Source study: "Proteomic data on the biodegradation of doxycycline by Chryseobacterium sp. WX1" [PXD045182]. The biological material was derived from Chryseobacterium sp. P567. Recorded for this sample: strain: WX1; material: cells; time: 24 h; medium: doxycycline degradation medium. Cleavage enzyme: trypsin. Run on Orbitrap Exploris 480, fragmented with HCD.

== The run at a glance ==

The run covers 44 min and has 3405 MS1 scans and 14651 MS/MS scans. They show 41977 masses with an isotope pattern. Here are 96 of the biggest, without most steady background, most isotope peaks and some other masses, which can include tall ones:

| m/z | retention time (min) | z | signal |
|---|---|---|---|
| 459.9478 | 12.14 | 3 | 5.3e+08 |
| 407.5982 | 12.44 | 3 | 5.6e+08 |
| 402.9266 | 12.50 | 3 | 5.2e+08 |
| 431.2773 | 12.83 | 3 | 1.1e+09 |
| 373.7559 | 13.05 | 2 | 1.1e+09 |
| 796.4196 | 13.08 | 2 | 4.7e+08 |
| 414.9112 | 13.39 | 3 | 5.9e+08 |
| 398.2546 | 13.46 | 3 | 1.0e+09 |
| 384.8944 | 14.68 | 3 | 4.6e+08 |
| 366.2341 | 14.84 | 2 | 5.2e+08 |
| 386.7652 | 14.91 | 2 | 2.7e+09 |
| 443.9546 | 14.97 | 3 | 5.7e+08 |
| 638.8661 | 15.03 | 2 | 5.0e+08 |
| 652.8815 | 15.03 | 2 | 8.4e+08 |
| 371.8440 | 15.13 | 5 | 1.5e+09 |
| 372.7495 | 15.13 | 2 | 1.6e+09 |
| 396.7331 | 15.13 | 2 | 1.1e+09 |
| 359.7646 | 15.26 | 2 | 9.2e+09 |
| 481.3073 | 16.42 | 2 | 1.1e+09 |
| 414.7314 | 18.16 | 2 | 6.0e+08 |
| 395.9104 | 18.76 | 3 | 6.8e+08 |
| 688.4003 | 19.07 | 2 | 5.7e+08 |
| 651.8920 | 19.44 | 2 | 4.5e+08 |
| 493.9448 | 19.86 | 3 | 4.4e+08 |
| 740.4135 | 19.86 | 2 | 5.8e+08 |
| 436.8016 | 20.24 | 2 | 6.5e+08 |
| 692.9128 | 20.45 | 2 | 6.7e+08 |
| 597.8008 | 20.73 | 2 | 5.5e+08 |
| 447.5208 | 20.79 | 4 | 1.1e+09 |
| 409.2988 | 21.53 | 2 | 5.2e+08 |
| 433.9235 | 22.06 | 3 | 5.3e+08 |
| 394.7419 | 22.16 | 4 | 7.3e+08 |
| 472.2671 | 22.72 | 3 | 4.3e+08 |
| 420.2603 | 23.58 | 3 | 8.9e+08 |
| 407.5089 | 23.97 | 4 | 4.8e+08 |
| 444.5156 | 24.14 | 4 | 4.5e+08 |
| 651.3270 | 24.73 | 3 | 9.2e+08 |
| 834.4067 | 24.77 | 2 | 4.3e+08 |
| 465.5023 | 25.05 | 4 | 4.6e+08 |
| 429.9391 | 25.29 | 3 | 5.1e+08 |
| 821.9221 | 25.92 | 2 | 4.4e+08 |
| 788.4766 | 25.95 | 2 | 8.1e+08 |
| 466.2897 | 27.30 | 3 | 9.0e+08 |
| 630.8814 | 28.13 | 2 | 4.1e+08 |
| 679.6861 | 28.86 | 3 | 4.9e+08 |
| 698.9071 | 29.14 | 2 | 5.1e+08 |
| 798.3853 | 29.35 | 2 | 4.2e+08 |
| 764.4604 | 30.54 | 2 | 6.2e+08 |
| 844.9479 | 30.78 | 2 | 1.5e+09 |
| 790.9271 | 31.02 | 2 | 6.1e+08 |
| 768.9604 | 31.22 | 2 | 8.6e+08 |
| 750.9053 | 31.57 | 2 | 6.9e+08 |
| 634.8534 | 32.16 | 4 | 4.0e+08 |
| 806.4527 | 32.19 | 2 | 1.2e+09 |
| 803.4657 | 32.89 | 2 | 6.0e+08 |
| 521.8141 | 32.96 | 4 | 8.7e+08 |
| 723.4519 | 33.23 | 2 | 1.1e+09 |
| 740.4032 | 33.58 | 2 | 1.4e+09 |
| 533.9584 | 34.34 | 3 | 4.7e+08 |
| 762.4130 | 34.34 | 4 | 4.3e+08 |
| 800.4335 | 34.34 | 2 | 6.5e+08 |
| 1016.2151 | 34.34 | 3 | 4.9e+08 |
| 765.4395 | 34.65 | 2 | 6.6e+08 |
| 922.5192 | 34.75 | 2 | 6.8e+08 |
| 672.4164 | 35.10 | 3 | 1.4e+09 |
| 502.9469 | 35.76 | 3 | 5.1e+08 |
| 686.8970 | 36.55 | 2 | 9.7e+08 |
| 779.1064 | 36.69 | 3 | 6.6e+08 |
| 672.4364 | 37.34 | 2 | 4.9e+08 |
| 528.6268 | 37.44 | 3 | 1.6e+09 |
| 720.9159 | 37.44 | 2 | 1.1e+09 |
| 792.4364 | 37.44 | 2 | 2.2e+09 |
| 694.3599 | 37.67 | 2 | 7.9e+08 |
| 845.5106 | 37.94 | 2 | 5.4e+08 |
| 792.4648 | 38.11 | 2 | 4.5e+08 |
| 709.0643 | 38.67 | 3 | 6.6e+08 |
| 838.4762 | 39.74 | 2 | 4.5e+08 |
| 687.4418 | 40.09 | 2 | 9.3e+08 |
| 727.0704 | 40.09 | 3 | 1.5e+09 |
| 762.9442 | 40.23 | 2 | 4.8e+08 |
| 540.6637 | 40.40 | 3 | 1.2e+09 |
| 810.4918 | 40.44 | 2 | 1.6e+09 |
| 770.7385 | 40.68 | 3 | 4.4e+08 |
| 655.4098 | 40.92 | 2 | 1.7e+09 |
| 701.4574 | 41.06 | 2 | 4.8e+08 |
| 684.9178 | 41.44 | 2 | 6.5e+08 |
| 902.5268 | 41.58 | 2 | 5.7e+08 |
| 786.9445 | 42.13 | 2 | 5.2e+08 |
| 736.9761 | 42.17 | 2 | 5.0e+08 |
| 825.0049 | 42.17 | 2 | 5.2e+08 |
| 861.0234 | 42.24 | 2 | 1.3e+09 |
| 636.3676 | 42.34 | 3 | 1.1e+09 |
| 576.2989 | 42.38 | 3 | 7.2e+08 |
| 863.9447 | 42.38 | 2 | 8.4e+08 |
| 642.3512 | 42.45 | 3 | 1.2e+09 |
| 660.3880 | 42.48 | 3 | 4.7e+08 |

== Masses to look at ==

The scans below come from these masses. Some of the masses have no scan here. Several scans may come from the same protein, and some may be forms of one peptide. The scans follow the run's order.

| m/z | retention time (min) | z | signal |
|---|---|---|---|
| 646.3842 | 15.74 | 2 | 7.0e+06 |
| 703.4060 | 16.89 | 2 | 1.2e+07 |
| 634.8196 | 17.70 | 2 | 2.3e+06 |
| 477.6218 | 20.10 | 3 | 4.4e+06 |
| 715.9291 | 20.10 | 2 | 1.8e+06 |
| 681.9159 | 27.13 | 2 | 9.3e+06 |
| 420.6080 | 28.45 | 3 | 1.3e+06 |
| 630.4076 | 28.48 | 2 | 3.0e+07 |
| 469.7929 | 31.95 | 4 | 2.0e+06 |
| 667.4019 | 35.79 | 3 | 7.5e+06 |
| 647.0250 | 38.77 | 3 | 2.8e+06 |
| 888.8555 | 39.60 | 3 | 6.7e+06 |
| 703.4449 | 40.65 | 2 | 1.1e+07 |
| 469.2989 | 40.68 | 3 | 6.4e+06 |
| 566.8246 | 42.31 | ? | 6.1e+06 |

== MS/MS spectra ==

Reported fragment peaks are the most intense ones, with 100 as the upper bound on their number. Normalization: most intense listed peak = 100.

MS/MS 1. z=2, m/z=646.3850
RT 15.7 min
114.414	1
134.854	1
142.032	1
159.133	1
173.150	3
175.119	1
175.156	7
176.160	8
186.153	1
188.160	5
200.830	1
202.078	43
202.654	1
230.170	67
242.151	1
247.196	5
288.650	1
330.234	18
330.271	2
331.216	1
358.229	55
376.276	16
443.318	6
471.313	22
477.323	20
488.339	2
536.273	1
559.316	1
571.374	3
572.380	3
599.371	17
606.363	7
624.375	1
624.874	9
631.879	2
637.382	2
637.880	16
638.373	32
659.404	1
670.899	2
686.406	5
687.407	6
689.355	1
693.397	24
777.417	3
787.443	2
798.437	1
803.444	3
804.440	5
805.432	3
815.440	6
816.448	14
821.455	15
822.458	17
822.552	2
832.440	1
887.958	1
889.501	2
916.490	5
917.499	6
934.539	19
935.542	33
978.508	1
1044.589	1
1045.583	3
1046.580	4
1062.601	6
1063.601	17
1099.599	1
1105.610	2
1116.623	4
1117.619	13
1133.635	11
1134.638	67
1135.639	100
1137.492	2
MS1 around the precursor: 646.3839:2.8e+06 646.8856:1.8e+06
Putative IDs:
* (tmt)-QLQSETK(tmt): 99%
Fragment matches:
230.170  cleaved tag
358.229  b1
693.397  y4
471.313  b2
477.323  y2
934.539  y6
330.234  a1
599.371  b3
376.276  y1
821.455  y5
606.363  y3
815.440  b5
443.318  a2
686.406  b4
916.490  b6
803.444  y5-H2O
571.374  a3
637.382  prec-H2O 2+

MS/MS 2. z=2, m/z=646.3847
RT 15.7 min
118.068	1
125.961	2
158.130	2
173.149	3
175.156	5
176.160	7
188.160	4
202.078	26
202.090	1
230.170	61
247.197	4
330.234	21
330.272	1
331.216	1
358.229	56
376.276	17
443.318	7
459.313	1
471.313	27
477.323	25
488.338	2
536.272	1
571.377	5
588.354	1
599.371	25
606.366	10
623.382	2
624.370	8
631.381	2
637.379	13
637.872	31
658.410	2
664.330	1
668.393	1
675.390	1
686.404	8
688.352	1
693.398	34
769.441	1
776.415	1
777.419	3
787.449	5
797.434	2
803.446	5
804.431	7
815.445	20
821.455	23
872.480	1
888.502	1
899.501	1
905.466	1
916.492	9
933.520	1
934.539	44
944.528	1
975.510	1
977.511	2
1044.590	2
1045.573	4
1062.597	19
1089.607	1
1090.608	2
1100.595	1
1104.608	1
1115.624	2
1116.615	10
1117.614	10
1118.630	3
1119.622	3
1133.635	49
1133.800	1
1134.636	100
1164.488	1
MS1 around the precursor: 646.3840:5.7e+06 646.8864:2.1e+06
Same precursor as scan 1 and at about the same time. The peaks in common include that scan's b5, b6, y1, y2, y3, y4, y5 and y6.
Putative IDs:
* (tmt)-QLQSETK(tmt): 99%
Fragment matches:
230.170  cleaved tag
358.229  b1
934.539  y6
693.398  y4
637.872  prec-NH3 2+
471.313  b2
599.371  b3
477.323  y2
821.455  y5
330.234  a1
815.445  b5
376.276  y1
637.379  prec-H2O 2+
606.366  y3
916.492  b6
686.404  b4
804.431  y5-NH3
443.318  a2
787.449  a5
803.446  y5-H2O
571.377  a3
797.434  b5-H2O
658.410  a4
588.354  y3-H2O
675.390  y4-H2O
668.393  b4-H2O
459.313  y2-H2O
888.502  a6

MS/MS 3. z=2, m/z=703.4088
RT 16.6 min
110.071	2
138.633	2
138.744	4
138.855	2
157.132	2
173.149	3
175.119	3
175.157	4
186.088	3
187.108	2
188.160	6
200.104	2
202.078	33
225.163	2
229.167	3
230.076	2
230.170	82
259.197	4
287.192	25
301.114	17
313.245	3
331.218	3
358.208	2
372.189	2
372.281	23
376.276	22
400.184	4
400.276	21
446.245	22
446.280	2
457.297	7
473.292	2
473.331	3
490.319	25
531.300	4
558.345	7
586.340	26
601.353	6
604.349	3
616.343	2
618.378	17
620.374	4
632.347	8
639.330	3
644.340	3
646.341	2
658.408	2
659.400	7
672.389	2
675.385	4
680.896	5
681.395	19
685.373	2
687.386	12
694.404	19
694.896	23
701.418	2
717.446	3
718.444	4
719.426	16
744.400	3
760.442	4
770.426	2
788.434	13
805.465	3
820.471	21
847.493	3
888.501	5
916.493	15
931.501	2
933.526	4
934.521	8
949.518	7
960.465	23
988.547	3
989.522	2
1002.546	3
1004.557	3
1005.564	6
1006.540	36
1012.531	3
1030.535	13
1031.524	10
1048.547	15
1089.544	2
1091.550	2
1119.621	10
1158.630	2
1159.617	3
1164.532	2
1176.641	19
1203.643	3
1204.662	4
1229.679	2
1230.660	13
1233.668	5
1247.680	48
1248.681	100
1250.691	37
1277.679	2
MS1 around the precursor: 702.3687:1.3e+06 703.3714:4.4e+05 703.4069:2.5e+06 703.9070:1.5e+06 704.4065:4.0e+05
Putative IDs:
* (tmt)-GIGETTQNK(tmt): 99%
Fragment matches:
230.170  cleaved tag
1006.540  y7
586.340  b4
287.192  b1
490.319  y2
694.896  prec-NH3 2+
372.281  a2
376.276  y1
820.471  y5
400.276  b2
694.404  prec-H2O 2+
618.378  y3
719.426  y4
916.493  b7
1030.535  b8
788.434  b6
687.386  b5
1119.621  y8
558.345  a4
457.297  b3
949.518  y6
601.353  y3-NH3
888.501  a7
259.197  a1
760.442  a6
1002.546  a8
1012.531  b8-H2O
473.292  y2-NH3
770.426  b6-H2O
931.501  y6-H2O
701.418  y4-H2O

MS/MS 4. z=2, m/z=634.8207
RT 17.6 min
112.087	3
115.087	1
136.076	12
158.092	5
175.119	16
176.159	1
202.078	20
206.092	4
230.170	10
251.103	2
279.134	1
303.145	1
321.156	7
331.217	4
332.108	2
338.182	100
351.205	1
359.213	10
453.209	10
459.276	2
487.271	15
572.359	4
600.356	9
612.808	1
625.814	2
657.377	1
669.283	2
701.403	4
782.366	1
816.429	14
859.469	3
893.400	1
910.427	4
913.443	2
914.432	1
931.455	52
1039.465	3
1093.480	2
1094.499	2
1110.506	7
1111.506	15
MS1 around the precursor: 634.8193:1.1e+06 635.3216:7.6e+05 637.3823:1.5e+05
Putative IDs:
* (tmt)-EQITDDYR: 99%
Fragment matches:
338.182  y2
931.455  b6
175.119  y1
487.271  b2
816.429  b5
136.076  imm Y
230.170  cleaved tag
453.209  y3
359.213  b1
600.356  b3
321.156  y2-NH3
158.092  y1-NH3
701.403  b4
572.359  a3
910.427  y7
331.217  a1
112.087  imm R-NH3
459.276  a2
332.108  int. TDD
669.283  y5
625.814  prec-H2O 2+
913.443  b6-H2O
893.400  y7-NH3
782.366  y6
914.432  b6-NH3

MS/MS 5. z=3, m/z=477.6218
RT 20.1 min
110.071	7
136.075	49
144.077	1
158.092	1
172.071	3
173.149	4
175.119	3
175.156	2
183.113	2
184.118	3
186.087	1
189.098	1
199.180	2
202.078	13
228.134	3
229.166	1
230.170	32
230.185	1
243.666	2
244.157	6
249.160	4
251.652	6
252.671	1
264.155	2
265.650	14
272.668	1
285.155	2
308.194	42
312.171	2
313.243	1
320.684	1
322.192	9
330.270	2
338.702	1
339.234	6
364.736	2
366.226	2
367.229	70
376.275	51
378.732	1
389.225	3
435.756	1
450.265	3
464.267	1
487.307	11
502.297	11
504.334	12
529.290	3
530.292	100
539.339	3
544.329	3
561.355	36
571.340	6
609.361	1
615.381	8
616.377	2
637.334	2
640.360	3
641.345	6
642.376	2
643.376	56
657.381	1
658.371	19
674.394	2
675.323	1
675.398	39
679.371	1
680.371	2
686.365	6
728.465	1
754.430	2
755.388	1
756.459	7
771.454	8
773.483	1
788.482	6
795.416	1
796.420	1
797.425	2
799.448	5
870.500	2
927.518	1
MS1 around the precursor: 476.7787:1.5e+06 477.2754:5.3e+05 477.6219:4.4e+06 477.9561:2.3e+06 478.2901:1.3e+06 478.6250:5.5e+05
Putative IDs:
* (tmt)-HYIINGQK(tmt): 99%
Fragment matches:
530.292  b2
367.229  b1
643.376  b3
376.275  y1
136.075  imm Y
675.398  y4
561.355  y3
230.170  cleaved tag
658.371  y4-NH3
265.650  b2 2+
504.334  y2
502.297  a2
487.307  y2-NH3
322.192  b3 2+
615.381  a3
771.454  y5-NH3
756.459  b4
110.071  imm H
244.157  y2-NH3 2+
788.482  y5
339.234  a1
172.071  int. NG
544.329  y3-NH3
184.118  b1 2+
228.134  int. IN
285.155  int. ING
870.500  b5
186.087  int. GQ
464.267  b6 2+
272.668  y3-NH3 2+
144.077  int. NG-CO
378.732  b4 2+
435.756  b5 2+
252.671  y2 2+
158.092  int. GQ-CO
728.465  a4
927.518  b6

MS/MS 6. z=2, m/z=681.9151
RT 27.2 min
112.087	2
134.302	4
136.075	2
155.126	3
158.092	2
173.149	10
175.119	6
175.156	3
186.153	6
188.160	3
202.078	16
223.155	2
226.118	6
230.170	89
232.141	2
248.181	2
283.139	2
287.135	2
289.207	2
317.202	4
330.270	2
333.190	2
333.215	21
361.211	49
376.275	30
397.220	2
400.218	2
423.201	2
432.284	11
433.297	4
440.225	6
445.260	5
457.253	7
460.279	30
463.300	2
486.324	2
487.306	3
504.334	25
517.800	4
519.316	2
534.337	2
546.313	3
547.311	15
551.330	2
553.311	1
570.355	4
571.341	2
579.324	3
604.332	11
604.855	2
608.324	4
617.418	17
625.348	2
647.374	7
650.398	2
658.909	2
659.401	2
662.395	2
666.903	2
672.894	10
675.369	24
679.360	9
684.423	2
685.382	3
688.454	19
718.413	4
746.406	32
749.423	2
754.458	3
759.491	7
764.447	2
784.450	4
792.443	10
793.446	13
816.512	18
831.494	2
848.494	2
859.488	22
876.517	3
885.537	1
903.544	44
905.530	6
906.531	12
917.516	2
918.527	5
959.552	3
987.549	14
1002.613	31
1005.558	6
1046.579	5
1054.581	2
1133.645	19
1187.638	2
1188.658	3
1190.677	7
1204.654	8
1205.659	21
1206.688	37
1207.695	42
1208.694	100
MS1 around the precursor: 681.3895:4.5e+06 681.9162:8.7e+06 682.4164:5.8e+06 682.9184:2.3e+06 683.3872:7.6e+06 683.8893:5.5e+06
Putative IDs:
* (tmt)-MVSGAALQK(tmt): 99%
Fragment matches:
230.170  cleaved tag
361.211  b1
903.544  y7
746.406  b6
1002.613  y8
460.279  b2
376.275  y1
504.334  y2
675.369  b5
859.488  b7
333.215  a1
688.454  y4
816.512  y6
617.418  y3
547.311  b3
987.549  b8
432.284  a2
604.332  b4
759.491  y5
647.374  a5
718.413  a6
487.306  y2-NH3
959.552  a8
486.324  y2-H2O
831.494  a7
287.135  int. SGAA
519.316  a3
885.537  y7-H2O

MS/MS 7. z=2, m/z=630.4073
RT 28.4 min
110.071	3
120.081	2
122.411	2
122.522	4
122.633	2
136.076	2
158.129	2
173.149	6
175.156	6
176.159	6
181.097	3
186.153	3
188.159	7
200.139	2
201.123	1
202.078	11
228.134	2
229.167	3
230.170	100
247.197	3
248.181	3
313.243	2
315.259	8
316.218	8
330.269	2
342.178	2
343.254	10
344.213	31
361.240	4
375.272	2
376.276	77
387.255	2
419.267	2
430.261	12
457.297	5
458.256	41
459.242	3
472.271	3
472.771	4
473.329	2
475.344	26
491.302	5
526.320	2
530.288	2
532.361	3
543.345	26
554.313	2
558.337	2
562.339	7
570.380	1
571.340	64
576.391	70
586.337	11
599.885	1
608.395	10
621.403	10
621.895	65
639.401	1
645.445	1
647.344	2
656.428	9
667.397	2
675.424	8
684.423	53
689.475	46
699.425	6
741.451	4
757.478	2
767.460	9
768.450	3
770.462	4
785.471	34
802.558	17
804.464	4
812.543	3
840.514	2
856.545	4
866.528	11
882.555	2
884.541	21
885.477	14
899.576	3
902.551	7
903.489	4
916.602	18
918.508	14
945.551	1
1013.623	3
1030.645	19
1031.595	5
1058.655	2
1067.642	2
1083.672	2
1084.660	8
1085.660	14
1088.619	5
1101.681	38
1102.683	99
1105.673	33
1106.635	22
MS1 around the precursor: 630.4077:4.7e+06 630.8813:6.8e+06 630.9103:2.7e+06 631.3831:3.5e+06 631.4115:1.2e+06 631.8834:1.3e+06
Putative IDs:
* (tmt)-NNLITVK(tmt): 99%
Fragment matches:
230.170  cleaved tag
376.276  y1
576.391  y3
621.895  prec-NH3 2+
571.340  b3
684.423  b4
689.475  y4
458.256  b2
785.471  b5
344.213  b1
543.345  a3
475.344  y2
884.541  b6
916.602  y6
802.558  y5
430.261  a2
866.528  b6-H2O
621.403  prec-H2O 2+
767.460  b5-H2O
656.428  a4
316.218  a1
856.545  a6
899.576  y6-NH3
768.450  b5-NH3
757.478  a5
667.397  b4-NH3
228.134  int. NL
200.139  int. NL-CO
554.313  b3-NH3
201.123  int. TV

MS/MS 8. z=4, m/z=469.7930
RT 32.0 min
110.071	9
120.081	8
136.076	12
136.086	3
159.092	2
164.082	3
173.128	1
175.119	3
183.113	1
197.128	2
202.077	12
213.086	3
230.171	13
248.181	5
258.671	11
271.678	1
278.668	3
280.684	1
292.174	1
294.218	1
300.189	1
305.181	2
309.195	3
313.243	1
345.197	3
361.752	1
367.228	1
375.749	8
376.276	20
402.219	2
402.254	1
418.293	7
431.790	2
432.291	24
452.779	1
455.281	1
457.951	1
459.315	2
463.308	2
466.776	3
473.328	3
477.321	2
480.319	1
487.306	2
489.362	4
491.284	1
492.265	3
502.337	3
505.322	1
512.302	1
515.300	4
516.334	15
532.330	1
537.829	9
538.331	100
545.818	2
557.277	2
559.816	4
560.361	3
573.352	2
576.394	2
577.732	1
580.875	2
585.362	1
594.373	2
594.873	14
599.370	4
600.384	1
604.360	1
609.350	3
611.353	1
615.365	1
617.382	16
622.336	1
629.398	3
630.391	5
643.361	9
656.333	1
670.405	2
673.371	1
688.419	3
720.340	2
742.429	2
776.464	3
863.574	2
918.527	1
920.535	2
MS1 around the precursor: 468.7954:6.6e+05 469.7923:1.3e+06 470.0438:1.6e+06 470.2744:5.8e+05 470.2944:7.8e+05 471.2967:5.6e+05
Putative IDs:
* (tmt)-K(tmt)YLPDLATGT(-h2o)K(tmt): 80%
Fragment matches:
538.331  b5 2+
432.291  b3 2+
376.276  y1
617.382  y4
516.334  y3
594.873  b6 2+
230.171  cleaved tag
136.076  imm Y
258.671  y3 2+
375.749  b2 2+
630.391  b7 2+
599.370  y4-H2O
688.419  y5
213.086  int. PD
309.195  y4 2+
742.429  b10-NH3 2+
670.405  y5-H2O
459.315  y2
863.574  b3
294.218  b1 2+
300.189  y4-H2O 2+

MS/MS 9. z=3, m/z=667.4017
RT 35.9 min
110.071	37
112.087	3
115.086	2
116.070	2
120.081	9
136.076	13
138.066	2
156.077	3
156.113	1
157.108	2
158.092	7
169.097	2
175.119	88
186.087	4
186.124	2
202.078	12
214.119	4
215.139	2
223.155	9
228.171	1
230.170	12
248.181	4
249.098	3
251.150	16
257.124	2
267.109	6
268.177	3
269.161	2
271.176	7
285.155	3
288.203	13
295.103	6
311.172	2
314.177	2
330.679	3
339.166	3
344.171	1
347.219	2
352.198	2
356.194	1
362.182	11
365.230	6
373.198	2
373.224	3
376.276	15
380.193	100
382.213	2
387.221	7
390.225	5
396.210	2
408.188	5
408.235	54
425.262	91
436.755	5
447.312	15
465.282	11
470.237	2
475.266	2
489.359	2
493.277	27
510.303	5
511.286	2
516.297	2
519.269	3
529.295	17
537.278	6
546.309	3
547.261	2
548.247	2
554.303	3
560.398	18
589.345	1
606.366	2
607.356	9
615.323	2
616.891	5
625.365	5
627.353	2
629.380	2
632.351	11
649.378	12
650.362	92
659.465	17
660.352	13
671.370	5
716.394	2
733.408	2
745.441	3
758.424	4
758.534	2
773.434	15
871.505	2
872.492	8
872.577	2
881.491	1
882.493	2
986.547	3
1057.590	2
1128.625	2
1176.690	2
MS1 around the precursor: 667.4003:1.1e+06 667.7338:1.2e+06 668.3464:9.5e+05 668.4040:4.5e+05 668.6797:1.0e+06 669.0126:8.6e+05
Putative IDs:
* (tmt)-STQNIVNAANVVIAK(tmt): 90%
Fragment matches:
560.398  y3
659.465  y4
376.276  y1
447.312  y2
773.434  b5
660.352  b4
230.170  cleaved tag
986.547  b7
745.441  a5
546.309  b3
1057.590  b8
758.534  y5
872.577  y6
1128.625  b9

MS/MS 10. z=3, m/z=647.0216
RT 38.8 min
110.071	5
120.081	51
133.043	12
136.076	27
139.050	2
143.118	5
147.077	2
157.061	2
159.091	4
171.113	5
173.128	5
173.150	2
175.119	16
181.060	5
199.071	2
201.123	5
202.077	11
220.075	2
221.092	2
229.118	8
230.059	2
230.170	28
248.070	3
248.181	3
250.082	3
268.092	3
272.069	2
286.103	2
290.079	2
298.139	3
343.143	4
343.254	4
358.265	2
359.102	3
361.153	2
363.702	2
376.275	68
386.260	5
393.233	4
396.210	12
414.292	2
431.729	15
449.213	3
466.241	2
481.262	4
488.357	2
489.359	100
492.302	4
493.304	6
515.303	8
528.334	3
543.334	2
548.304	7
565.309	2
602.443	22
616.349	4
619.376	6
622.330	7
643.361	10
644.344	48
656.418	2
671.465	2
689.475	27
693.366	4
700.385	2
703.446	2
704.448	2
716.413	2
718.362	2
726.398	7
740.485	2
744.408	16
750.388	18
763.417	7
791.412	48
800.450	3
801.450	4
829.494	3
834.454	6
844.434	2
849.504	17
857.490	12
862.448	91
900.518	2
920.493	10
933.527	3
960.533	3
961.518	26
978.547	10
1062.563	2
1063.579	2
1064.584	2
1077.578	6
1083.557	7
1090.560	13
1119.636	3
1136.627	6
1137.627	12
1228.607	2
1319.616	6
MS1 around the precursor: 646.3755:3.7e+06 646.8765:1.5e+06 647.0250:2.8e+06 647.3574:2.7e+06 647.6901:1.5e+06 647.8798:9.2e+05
Putative IDs:
* (tmt)-GVEEFAVEC(cam)SILK(tmt): 90%
Fragment matches:
489.359  y2
862.448  b6
376.275  y1
120.081  imm F
791.412  b5
644.344  b4
230.170  cleaved tag
689.475  y4
961.518  b7
602.443  y3
849.504  y5
1090.560  b8
133.043  imm C(cam)
978.547  y6
229.118  int. VE
515.303  b3
763.417  a5
834.454  a6
1319.616  b10-H2O
386.260  b2
173.128  int. SI-CO
171.113  int. AV
143.118  int. AV-CO
201.123  int. SI
616.349  a4
343.143  int. C(cam)SI-H2O
481.262  y6-NH3 2+
960.533  y6-H2O
933.527  a7
248.070  int. C(cam)S
230.059  int. C(cam)S-H2O
272.069  int. EC(cam)-H2O
361.153  int. C(cam)SI
358.265  a2
290.079  int. EC(cam)
844.434  b6-H2O
220.075  int. C(cam)S-CO
1062.563  a8
671.465  y4-H2O

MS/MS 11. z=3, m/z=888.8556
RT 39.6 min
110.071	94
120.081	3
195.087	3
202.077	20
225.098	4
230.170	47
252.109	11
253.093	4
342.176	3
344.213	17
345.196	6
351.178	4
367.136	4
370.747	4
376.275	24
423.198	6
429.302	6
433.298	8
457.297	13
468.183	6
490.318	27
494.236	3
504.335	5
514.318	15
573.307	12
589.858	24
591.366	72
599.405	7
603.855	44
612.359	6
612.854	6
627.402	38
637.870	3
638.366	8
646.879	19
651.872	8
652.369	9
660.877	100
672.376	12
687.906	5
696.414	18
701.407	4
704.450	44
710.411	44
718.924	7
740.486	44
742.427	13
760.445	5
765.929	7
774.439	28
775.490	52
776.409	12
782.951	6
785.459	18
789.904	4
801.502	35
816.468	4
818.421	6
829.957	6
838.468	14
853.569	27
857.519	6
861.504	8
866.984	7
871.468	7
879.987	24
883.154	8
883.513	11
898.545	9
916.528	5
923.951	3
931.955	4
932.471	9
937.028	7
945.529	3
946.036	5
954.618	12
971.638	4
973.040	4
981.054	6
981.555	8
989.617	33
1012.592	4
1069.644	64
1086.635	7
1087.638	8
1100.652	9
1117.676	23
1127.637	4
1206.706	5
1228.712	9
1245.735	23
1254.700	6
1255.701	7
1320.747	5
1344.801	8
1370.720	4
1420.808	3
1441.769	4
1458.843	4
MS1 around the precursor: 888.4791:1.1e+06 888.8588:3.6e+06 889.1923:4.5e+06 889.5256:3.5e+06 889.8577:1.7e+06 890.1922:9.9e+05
Putative IDs:
* (tmt)-NIGILITDHNVQQTLAITNK(tmt): 99%
Fragment matches:
660.877  b10 2+
110.071  imm H
591.366  y3
1069.644  b8
775.490  y5
230.170  cleaved tag
603.855  b9 2+
704.450  y4
740.486  b5
710.411  b11 2+
627.402  b4
989.617  y7
774.439  b12 2+
853.569  b6
490.318  y2
376.275  y1
879.987  b14-H2O 2+
1117.676  y8
1245.735  y9
344.213  b1
514.318  b3
838.468  b13 2+
457.297  b2
954.618  b7
252.109  int. HN
1228.712  y9-NH3
1100.652  y8-NH3
652.369  b10-NH3 2+
981.555  b16 2+ M+1
1344.801  y10
651.872  b10-H2O 2+
599.405  a4
765.929  b12-NH3 2+
937.028  b15-NH3 2+
468.183  int. TDHN
429.302  a2
981.054  b16 2+
829.957  b13-NH3 2+
1206.706  b9
1320.747  b10
946.036  b15 2+ M+1
253.093  int. DH
225.098  int. DH-CO
367.136  int. DHN
701.407  b11-H2O 2+
351.178  int. HNV
1458.843  y11
945.529  b15 2+
342.176  int. NVQ

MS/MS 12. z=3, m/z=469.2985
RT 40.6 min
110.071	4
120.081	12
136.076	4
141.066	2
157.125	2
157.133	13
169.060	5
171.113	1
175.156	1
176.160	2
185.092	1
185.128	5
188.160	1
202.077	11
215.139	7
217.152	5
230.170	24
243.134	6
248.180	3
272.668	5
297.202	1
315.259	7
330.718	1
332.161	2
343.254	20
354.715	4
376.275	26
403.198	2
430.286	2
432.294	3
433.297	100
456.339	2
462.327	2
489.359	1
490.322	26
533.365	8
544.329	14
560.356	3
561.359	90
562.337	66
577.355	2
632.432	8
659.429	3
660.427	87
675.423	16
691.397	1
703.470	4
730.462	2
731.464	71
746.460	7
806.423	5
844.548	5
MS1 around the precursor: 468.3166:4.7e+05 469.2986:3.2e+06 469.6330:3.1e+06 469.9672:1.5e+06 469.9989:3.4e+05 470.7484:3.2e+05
Putative IDs:
* (tmt)-IFAVALEGK(tmt): 99%
Fragment matches:
433.297  y2
561.359  b3
660.427  b4
731.464  b5
562.337  y3
376.275  y1
490.322  b2
230.170  cleaved tag
343.254  b1
675.423  y4
544.329  y3-H2O
157.133  int. AL-CO
120.081  imm F
533.365  a3
632.432  a4
215.139  int. LE-CO
315.259  a1
746.460  y5
243.134  int. LE
217.152  y2 2+
272.668  y3-H2O 2+
844.548  b6
185.128  int. AL
703.470  a5
462.327  a2
171.113  int. AV

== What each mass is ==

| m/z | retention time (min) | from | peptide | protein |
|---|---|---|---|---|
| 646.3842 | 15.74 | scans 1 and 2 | (tmt)-QLQSETK(tmt) | gldG |
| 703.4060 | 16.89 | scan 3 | (tmt)-GIGETTQNK(tmt) | DNA 3'-5' helicase (A0A411DQ55) |
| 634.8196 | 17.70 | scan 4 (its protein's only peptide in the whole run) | (tmt)-EQITDDYR | a variant or close relative of YjgP/YjgQ family permease (A0A1Z3VZY5) (rests on one peptide) |
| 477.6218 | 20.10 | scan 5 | (tmt)-HYIINGQK(tmt) | Acyl-CoA dehydrogenase (A0A411DTL8) |
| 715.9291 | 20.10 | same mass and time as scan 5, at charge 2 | (tmt)-HYIINGQK(tmt) | Acyl-CoA dehydrogenase (A0A411DTL8) |
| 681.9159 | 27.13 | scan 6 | (tmt)-MVSGAALQK(tmt) | Acyl-CoA dehydrogenase (A0A411DTL8) |
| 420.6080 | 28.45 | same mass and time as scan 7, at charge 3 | (tmt)-NNLITVK(tmt) | DNA 3'-5' helicase (A0A411DQ55) |
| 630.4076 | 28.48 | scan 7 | (tmt)-NNLITVK(tmt) | DNA 3'-5' helicase (A0A411DQ55) |
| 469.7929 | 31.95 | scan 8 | (tmt)-K(tmt)YLPDLATGT(-h2o)K(tmt) (uncertain) | Acyl-CoA dehydrogenase (A0A411DTL8), if the peptide is right |
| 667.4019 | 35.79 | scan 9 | (tmt)-STQNIVNAANVVIAK(tmt) | DNA 3'-5' helicase (A0A411DQ55) |
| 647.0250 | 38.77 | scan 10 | (tmt)-GVEEFAVEC(cam)SILK(tmt) | Acyl-CoA dehydrogenase (A0A411DTL8) |
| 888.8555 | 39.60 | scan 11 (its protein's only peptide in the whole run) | (tmt)-NIGILITDHNVQQTLAITNK(tmt) | lptB (rests on one peptide) |
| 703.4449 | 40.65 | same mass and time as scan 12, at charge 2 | (tmt)-IFAVALEGK(tmt) | gldG |
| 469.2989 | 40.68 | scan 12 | (tmt)-IFAVALEGK(tmt) | gldG |
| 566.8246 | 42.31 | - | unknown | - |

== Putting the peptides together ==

- Scans 1, 2 and 12: 2 peptides of Gliding motility-associated ABC transporter substrate-binding protein GldG (gldG, A0AAD0Z072, Chryseobacterium indologenes). These scans cover residues 72-78 and 419-427 of its 556 residues.
- Scans 3, 7 and 9: 3 peptides of DNA 3'-5' helicase (EU348_15450, A0A411DQ55, Chryseobacterium indologenes). These scans cover residues 148-154, 289-303 and 422-430 of its 776 residues.
- Scans 5, 6 and 10: 3 peptides of Acyl-CoA dehydrogenase (EU348_21935, A0A411DTL8, Chryseobacterium indologenes). These scans cover residues 170-177, 351-363 and 473-481 of its 591 residues. Scan 8 may belong here too.